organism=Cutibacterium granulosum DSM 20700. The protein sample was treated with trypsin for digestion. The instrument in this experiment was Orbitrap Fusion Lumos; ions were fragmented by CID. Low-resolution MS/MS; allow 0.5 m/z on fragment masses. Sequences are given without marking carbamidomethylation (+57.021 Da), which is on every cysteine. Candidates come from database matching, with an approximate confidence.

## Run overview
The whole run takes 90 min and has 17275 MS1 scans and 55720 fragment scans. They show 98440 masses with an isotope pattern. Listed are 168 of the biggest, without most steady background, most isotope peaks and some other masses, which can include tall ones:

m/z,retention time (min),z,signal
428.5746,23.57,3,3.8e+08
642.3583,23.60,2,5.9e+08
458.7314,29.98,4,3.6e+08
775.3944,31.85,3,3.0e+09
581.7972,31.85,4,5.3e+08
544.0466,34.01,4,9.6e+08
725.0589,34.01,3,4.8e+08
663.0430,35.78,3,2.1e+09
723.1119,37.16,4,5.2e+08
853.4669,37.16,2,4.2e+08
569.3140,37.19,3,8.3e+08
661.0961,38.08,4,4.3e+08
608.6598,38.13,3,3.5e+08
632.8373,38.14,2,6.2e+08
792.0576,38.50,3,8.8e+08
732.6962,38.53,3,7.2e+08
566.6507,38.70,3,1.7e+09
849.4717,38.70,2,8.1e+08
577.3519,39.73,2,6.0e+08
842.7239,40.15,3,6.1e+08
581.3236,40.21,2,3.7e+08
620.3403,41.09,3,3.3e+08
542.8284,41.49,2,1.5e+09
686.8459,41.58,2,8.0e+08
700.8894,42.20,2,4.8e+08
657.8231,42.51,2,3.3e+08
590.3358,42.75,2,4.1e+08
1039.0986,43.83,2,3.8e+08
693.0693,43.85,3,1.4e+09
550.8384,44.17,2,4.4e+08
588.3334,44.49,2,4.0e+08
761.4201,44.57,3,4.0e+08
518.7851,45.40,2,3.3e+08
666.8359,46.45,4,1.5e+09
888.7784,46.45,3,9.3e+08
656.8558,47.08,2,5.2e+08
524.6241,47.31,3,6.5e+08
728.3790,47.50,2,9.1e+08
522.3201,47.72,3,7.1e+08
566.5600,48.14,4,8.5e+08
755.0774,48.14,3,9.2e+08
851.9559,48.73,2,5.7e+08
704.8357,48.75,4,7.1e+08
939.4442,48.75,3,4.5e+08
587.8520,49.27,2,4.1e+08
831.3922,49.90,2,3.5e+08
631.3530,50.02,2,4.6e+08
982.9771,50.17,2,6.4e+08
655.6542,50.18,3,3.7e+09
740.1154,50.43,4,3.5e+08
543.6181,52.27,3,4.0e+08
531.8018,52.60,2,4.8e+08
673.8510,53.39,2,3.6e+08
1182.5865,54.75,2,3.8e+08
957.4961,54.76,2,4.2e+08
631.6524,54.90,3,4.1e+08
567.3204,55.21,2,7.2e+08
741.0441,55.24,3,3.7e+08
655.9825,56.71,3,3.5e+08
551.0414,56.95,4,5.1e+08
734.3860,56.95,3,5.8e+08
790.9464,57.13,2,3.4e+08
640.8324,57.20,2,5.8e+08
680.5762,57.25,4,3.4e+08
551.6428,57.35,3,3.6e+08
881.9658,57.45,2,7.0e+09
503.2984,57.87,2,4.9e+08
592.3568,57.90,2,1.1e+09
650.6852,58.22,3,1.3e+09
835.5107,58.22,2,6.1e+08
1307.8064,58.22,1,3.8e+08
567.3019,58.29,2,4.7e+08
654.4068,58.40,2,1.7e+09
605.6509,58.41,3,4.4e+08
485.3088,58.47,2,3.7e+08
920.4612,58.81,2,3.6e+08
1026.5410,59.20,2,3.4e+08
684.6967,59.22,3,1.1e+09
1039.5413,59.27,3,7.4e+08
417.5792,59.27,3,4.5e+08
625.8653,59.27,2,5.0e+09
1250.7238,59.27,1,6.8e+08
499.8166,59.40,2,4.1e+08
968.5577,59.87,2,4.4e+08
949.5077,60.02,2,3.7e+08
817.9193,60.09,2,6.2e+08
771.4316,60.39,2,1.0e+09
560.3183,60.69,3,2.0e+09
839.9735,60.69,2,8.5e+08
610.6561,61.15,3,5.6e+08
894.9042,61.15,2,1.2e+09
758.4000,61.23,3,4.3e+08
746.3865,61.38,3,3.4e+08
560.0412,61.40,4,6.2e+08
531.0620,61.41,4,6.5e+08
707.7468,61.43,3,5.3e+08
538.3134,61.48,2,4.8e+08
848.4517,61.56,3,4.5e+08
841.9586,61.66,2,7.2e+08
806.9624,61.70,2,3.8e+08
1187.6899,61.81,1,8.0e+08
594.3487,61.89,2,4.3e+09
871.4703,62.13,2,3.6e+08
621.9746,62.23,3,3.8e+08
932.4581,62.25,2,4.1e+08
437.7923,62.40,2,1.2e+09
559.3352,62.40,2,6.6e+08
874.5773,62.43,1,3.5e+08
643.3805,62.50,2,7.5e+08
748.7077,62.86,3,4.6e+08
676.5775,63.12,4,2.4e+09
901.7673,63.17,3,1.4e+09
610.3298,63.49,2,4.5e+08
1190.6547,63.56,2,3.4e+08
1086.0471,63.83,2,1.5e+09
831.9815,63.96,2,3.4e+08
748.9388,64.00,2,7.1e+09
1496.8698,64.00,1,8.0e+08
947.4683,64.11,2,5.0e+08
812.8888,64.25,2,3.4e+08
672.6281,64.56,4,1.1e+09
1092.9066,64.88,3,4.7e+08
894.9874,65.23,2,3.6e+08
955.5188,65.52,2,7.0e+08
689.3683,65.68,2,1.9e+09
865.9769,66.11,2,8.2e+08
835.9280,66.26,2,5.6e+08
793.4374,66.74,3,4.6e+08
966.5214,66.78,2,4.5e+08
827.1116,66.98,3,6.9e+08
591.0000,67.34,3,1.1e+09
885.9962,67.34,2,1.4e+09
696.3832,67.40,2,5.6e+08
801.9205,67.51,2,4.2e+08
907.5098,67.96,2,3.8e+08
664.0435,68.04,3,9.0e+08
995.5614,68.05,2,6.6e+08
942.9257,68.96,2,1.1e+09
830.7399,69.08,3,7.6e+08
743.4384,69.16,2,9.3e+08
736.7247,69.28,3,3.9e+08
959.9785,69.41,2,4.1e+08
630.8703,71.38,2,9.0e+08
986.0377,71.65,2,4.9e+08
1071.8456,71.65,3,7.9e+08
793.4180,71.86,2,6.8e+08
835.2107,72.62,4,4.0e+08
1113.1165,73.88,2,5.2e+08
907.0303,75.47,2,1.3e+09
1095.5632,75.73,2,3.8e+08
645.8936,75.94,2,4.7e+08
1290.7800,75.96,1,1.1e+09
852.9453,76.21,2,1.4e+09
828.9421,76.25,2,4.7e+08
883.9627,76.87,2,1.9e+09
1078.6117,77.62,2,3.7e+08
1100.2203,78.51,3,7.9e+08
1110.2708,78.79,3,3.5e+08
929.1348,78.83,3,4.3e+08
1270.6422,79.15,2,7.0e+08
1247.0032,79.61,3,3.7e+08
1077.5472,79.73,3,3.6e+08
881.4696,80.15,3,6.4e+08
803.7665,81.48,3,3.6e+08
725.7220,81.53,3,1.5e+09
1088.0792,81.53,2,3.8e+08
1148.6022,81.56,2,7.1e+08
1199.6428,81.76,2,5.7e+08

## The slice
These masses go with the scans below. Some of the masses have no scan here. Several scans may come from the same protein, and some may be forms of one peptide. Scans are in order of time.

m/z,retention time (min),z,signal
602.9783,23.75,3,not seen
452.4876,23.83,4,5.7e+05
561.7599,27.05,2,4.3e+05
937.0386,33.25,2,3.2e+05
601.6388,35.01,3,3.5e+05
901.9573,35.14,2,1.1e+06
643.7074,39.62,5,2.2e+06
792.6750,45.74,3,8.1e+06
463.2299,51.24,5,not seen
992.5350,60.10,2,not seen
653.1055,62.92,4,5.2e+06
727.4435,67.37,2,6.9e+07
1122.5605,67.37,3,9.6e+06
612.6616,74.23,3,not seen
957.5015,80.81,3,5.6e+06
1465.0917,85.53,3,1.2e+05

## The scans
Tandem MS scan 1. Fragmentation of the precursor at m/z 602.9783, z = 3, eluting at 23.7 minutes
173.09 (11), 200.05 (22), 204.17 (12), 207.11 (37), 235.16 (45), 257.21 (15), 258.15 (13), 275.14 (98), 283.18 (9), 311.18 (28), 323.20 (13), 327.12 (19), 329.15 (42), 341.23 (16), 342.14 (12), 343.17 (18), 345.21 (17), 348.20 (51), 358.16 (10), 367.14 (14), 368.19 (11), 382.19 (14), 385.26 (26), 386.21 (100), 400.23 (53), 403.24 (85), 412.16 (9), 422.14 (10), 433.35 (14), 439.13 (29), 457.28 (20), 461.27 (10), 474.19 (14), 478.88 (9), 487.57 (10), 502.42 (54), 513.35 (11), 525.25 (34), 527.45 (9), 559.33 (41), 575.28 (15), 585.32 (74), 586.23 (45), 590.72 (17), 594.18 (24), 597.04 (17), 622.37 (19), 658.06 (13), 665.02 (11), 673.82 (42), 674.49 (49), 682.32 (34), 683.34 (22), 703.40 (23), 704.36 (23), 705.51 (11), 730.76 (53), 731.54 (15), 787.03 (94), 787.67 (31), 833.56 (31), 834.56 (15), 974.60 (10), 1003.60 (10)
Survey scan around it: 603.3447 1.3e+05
Possible peptides:
#1 AYLIGVHAQATPEHGSR (probable)
From: Uncharacterized protein (H641_03003, U1FE55)
Peak labels: a2 207.11; b2 235.16; b3 348.20; a4 433.35; y4-NH3 439.13; b4 461.27; y14 3+ 487.57; y15 3+ 525.25; y10 2+ 527.45; y5 585.32; precursor-H2O 3+ 597.04; y13 2+ 673.82; y6 682.32; y14 2+ 730.76; y15 2+ 787.03

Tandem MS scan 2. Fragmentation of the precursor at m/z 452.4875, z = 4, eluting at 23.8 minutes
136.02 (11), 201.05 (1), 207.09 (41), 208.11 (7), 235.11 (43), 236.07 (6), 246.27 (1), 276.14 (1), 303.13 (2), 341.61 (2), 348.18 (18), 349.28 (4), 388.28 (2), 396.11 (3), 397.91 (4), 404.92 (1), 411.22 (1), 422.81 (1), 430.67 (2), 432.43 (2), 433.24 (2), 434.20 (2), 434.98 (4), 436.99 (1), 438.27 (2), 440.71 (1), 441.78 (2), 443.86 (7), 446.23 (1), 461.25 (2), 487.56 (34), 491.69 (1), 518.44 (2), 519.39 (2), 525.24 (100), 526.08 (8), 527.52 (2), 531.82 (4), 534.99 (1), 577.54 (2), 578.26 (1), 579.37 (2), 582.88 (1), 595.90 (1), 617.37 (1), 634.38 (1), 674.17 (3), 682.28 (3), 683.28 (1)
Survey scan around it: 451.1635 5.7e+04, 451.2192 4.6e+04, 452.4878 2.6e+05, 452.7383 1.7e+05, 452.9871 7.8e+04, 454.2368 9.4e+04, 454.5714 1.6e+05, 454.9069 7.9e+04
The same neutral mass as scan 1, in a different charge state and at about the same time. The peaks in common include that scan's b2, b3, b4, y6, y10 2+, y14 3+ and y15 3+.
Possible peptides:
#1 AYLIGVHAQATPEHGSR (secure)
From: Uncharacterized protein (H641_03003, U1FE55)
Peak labels: imm Y 136.02; a2 207.09; b2 235.11; b3 348.18; y4-H2O 438.27; b4 461.25; y14 3+ 487.56; y15 3+ 525.24; y10 2+ 527.52; y6 682.28; y6 isotope 683.28

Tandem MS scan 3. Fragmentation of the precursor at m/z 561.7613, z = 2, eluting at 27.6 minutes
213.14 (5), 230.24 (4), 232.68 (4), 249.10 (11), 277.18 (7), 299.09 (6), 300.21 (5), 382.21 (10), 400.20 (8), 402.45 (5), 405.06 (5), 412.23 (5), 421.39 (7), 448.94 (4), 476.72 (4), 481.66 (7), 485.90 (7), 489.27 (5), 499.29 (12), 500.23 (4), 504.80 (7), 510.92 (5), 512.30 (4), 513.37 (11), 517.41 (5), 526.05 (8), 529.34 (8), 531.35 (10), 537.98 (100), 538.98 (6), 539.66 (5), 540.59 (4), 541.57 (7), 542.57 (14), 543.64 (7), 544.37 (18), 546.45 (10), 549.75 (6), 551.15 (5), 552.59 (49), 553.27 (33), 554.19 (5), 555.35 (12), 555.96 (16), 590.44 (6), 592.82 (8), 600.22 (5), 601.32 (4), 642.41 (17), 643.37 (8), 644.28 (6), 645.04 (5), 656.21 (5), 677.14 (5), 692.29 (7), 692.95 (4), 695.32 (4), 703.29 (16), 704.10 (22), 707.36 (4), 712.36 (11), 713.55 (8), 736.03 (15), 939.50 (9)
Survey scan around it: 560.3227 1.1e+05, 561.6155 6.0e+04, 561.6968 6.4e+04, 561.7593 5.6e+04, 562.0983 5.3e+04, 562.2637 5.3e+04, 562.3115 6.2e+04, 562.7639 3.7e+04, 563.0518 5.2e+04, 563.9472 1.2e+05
Possible peptides: unidentified

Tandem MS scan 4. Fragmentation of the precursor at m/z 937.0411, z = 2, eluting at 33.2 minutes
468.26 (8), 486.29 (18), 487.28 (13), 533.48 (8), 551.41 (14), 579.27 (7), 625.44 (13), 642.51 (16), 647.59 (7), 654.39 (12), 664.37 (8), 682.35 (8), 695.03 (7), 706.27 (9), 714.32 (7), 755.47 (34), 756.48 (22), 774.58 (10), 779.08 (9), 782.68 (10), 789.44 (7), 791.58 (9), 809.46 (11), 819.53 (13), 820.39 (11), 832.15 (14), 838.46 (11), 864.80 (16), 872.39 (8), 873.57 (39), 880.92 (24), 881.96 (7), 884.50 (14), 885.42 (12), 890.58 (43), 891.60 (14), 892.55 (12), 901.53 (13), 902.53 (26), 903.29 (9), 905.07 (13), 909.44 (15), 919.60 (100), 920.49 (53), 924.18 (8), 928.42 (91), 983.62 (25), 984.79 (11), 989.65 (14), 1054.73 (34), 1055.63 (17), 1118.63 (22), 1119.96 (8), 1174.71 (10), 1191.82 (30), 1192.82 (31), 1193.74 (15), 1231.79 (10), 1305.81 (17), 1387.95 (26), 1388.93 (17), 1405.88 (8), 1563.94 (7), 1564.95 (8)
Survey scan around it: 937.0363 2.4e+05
Possible peptides: no confident match

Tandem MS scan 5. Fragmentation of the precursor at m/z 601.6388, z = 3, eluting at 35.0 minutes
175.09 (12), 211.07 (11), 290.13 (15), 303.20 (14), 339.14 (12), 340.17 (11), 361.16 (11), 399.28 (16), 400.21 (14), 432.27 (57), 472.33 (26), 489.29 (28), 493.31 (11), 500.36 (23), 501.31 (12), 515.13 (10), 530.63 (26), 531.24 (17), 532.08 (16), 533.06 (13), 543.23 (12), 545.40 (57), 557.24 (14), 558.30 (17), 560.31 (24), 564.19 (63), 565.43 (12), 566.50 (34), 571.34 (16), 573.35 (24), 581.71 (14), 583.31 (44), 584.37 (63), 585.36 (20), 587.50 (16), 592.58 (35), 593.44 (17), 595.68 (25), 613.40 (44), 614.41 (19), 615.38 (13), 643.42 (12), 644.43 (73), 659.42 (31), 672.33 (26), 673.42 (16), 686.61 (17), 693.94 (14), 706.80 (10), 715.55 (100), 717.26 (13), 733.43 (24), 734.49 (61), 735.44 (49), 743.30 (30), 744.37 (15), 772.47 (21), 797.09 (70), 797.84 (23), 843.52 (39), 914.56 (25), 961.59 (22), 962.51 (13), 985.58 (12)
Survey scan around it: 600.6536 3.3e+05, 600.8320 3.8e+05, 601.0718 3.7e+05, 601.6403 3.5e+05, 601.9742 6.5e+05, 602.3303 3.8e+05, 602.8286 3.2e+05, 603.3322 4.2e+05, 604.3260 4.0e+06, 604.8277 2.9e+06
Possible peptides:
#1 LPYGSADVTGVAATTSHR (secure)
From: Uncharacterized protein (H641_03003, U1FE55)
Peak labels: y1 175.09; b2 211.07; y3 399.28; y4 500.36; y17 3+ 564.19; b12 2+ 566.50; b6-H2O 571.34; y13 2+ or b14-H2O 2+ 643.42; y6 672.33; y15 2+ 715.55; y7 743.30; y7 isotope 744.37; y16 2+ 797.09; b10 961.59; b10 isotope 962.51

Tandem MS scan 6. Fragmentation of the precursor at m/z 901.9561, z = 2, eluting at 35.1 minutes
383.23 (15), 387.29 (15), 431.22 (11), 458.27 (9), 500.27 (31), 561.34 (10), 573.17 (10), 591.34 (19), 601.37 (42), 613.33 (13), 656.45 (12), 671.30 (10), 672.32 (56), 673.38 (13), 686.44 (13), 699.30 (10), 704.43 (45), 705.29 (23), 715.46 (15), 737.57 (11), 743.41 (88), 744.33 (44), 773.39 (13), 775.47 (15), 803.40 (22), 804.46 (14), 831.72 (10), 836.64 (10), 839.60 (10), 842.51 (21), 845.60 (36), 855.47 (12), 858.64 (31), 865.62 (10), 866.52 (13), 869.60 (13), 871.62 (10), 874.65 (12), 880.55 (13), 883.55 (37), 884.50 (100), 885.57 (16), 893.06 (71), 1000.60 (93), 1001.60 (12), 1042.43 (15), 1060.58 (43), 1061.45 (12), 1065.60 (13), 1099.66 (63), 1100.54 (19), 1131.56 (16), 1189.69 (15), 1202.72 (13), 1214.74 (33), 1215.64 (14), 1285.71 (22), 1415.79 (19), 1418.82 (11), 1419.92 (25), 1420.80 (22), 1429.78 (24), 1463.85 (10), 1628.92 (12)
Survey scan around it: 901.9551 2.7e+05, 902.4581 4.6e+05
Same neutral mass as scan 5, in a different charge state and at about the same time. Shared peaks include scan 5's y4, y6, y7 and y15 2+.
Possible peptides:
#1 LPYGSADVTGVAATTSHR (secure)
From: Uncharacterized protein (H641_03003, U1FE55)
Peak labels: b4 431.22; y4 500.27; a6 561.34; y5 601.37; y6 672.32; y6 isotope 673.38; b7-H2O 686.44; b7 704.43; b7 isotope 705.29; y15 2+ 715.46; y7 743.41; y7 isotope 744.33; a8 775.47; b8 803.40; b8 isotope 804.46; y17-H2O 2+ 836.64; y8 842.51; y17 2+ 845.60; precursor-H2O 2+ 893.06; y10 1000.60; y10 isotope 1001.60; b11 1060.58; b11 isotope 1061.45; y11 1099.66; y11 isotope 1100.54; b12 1131.56; b13 1202.72; y12 1214.74; y12 isotope 1215.64; y13 1285.71; y15 1429.78; b17 1628.92

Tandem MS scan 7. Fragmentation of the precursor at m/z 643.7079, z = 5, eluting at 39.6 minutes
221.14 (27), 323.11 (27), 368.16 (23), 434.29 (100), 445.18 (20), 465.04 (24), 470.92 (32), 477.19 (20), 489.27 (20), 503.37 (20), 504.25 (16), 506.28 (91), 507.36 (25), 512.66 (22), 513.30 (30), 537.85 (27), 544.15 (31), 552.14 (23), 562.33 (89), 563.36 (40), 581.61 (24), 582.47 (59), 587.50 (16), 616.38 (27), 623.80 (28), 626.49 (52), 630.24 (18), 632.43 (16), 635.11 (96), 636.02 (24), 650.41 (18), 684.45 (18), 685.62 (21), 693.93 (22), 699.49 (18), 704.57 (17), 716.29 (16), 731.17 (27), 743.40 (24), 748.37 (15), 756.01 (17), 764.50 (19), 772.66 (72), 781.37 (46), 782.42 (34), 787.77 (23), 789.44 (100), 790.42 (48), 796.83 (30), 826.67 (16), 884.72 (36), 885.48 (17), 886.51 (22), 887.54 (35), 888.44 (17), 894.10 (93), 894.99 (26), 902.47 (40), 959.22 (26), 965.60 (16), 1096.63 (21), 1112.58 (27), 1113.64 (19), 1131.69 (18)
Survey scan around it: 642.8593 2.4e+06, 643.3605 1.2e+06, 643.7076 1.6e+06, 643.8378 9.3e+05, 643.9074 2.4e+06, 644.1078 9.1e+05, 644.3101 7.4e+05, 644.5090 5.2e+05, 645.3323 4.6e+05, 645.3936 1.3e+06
Possible peptides:
#1 RPVYQVSGHGGFTWVDEHGQMFHQSATR (secure)
From: POTRA domain-containing protein, FtsQ-type (H641_06563, U1GD56)
Peak labels: y4 434.29; y8 2+ 489.27; y5 562.33; y5 isotope 563.36; a5 616.38; y11 2+ 650.41; b13 2+ 693.93; y6 699.49; y19 3+ 731.17; b6 743.40; y13 2+ 772.66; b8 887.54; b8 isotope 888.44; b16 2+ 894.10; y16 2+ 965.60

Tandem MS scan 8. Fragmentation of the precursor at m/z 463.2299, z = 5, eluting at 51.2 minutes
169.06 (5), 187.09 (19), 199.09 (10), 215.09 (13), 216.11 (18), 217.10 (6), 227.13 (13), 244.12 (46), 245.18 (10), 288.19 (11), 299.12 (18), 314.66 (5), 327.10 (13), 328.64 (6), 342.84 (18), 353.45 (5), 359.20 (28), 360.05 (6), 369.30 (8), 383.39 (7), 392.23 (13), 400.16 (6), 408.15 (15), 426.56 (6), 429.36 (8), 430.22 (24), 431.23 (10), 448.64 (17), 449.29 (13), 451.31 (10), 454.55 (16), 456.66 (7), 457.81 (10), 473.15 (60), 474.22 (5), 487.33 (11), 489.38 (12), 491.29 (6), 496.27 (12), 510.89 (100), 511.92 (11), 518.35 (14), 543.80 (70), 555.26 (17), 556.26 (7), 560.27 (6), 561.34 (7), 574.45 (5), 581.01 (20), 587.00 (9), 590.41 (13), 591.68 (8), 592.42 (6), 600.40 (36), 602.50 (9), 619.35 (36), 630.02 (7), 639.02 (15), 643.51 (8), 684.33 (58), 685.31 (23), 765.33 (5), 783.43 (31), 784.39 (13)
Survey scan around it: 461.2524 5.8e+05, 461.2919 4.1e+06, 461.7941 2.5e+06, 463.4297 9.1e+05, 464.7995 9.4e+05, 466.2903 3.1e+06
Possible peptides:
#1 GWDVPEVLMSGHHGHIAQWR (secure)
From: tRNA (guanine-N(1)-)-methyltransferase (trmD, U1F8Y9)
Peak labels: a2 216.11; b2 244.12; b3 359.20; b3 isotope 360.05; a4 430.22; y12 3+ 473.15; y3 489.38; y13 3+ 510.89; y14 3+ 543.80; b5 555.26; b5 isotope 556.26; y4 560.27; y16 3+ 619.35; y11 2+ 643.51; b6 684.33; b6 isotope 685.31; b7 783.43; b7 isotope 784.39

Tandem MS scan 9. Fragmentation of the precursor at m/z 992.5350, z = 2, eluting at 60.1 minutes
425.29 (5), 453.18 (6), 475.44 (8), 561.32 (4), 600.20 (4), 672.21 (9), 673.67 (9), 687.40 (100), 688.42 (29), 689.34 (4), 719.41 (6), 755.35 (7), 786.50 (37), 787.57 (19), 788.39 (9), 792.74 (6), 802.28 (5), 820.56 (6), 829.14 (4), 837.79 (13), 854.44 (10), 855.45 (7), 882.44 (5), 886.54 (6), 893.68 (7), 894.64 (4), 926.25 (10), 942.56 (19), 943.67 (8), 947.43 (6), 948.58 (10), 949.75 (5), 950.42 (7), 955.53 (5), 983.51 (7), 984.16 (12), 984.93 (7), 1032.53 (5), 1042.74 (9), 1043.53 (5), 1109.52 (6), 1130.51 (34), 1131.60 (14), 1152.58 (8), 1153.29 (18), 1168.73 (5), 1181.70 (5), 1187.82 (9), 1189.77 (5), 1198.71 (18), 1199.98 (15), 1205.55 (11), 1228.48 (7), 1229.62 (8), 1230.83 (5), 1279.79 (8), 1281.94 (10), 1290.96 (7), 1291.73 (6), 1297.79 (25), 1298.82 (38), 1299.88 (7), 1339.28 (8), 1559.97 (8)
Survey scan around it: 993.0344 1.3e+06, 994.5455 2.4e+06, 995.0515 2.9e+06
Possible peptides:
#1 VILVSNEVGMGVVPDTAAGR (probable)
From: Adenosylcobinamide kinase (H641_08902, U1GAF5)
Peak labels: b4 425.29; y5 475.44; y7 687.40; y7 isotope 688.42; b7 755.35; y8 786.50; y8 isotope 787.57; b8 854.44; y18 2+ 886.54; b9-H2O 893.68; y10 942.56; y10 isotope 943.67; b10 1042.74; y12 1130.51; y12 isotope 1131.60; b12-NH3 1181.70; b12 1198.71; y13 1229.62; b13-H2O 1279.79; b13 1297.79

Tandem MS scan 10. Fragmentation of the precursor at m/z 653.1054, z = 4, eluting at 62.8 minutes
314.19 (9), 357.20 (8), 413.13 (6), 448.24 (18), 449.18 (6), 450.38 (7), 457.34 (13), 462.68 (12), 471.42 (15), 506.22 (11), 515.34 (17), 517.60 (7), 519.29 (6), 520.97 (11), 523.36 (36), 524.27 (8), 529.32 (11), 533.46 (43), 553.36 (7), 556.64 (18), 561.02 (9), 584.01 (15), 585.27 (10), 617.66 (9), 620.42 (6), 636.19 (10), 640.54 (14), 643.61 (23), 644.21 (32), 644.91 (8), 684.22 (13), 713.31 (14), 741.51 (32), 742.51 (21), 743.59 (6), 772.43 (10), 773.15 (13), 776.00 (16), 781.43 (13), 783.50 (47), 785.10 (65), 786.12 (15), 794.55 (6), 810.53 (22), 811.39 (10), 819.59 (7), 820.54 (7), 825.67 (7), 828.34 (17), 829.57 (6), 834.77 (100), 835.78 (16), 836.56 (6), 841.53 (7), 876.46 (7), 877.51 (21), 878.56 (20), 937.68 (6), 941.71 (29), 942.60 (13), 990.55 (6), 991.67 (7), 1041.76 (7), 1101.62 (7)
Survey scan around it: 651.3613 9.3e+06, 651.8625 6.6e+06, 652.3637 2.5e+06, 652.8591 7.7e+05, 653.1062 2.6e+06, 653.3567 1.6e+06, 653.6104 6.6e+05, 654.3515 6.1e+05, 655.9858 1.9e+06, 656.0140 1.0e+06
Possible peptides: no peptide assigned

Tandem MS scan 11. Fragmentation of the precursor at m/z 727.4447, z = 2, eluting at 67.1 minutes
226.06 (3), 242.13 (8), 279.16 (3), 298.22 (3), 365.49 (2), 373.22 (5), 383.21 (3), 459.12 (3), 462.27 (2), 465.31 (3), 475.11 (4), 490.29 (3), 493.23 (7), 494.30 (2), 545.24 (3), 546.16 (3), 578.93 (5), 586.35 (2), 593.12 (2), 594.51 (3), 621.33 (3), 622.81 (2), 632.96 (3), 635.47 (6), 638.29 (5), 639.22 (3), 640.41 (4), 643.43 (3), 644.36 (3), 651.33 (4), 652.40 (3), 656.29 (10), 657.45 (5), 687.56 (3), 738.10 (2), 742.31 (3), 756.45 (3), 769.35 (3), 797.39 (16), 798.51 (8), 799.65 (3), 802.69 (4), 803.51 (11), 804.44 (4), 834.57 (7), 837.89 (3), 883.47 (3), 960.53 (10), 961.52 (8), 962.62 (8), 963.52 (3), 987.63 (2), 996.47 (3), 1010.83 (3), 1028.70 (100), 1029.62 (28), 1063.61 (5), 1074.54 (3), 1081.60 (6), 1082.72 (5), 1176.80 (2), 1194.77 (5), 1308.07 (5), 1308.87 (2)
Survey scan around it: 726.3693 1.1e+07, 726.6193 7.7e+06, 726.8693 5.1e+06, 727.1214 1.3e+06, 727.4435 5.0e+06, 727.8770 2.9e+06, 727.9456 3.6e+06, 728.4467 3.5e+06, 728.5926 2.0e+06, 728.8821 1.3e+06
Possible peptides: none found

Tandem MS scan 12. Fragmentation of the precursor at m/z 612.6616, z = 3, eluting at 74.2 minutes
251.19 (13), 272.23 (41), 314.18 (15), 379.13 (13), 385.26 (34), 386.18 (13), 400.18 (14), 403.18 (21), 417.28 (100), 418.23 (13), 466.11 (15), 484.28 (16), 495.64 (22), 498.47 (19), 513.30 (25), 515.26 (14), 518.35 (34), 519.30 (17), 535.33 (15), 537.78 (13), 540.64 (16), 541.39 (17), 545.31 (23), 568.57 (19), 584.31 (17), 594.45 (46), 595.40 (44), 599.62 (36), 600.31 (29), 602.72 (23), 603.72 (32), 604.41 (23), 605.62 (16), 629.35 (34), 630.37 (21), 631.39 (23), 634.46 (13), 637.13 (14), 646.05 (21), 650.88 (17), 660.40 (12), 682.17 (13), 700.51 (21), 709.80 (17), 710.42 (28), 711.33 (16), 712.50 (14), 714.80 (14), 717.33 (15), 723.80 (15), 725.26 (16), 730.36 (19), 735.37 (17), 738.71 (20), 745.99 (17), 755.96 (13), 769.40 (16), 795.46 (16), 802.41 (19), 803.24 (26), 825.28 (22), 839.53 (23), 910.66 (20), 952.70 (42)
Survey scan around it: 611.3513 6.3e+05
Possible peptides: unknown

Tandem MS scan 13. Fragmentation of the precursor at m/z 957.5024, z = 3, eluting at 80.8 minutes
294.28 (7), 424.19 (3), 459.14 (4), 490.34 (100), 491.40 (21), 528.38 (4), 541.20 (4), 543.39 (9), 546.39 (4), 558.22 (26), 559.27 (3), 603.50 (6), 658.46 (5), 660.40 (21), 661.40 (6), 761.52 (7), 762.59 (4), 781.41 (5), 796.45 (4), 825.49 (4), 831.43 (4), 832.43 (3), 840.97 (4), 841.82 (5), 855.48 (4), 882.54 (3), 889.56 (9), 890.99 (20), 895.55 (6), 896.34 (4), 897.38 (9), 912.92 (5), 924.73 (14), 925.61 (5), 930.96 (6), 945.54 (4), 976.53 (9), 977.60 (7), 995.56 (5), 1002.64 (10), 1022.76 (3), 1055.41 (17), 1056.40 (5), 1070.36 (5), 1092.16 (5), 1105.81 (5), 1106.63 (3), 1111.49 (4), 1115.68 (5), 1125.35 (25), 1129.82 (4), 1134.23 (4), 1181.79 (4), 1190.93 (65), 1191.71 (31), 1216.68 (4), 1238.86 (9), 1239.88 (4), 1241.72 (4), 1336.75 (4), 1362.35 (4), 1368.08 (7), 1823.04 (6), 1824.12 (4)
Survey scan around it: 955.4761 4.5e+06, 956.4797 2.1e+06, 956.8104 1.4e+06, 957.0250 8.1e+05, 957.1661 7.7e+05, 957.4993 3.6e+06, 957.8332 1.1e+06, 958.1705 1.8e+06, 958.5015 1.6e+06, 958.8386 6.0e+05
Possible peptides: unassigned

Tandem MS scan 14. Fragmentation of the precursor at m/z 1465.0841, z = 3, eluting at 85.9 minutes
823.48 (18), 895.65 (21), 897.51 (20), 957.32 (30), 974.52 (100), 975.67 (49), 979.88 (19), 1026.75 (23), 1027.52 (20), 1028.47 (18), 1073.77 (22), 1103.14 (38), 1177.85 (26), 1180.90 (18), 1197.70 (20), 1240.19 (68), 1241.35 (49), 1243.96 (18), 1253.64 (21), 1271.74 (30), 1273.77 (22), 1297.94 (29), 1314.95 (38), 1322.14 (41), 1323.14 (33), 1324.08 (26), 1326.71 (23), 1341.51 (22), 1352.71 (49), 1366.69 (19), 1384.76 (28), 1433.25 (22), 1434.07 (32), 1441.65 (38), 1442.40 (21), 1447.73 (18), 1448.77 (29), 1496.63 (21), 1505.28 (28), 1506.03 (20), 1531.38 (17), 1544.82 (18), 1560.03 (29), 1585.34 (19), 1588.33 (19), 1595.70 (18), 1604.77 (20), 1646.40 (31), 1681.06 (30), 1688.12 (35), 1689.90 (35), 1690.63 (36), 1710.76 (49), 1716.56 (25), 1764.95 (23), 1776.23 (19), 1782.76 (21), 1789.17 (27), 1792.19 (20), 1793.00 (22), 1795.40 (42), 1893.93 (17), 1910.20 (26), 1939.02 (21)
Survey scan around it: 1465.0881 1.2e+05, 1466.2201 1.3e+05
Possible peptides: unknown

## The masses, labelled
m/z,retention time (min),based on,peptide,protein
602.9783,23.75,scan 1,AYLIGVHAQATPEHGSR,Uncharacterized protein (U1FE55)
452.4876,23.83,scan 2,AYLIGVHAQATPEHGSR,Uncharacterized protein (U1FE55)
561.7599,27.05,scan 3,unlabelled,-
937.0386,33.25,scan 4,unlabelled,-
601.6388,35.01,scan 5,LPYGSADVTGVAATTSHR,Uncharacterized protein (U1FE55)
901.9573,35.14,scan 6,LPYGSADVTGVAATTSHR,Uncharacterized protein (U1FE55)
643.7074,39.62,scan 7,RPVYQVSGHGGFTWVDEHGQMFHQSATR,"POTRA domain-containing protein, FtsQ-type (U1GD56)"
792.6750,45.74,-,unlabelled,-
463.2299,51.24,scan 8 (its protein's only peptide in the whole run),GWDVPEVLMSGHHGHIAQWR,trmD (rests on one peptide)
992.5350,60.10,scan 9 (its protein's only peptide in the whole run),VILVSNEVGMGVVPDTAAGR,Adenosylcobinamide kinase (U1GAF5) (rests on one peptide)
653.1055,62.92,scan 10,unlabelled,-
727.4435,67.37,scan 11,unlabelled,-
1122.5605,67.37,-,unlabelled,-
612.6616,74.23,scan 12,unlabelled,-
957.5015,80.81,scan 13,unlabelled,-
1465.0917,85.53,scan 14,unlabelled,-

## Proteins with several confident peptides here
- Scans 1, 2, 5 and 6: 2 peptides of Uncharacterized protein (H641_03003, U1FE55). These scans cover residues 115-131 and 250-267 of its 635 residues.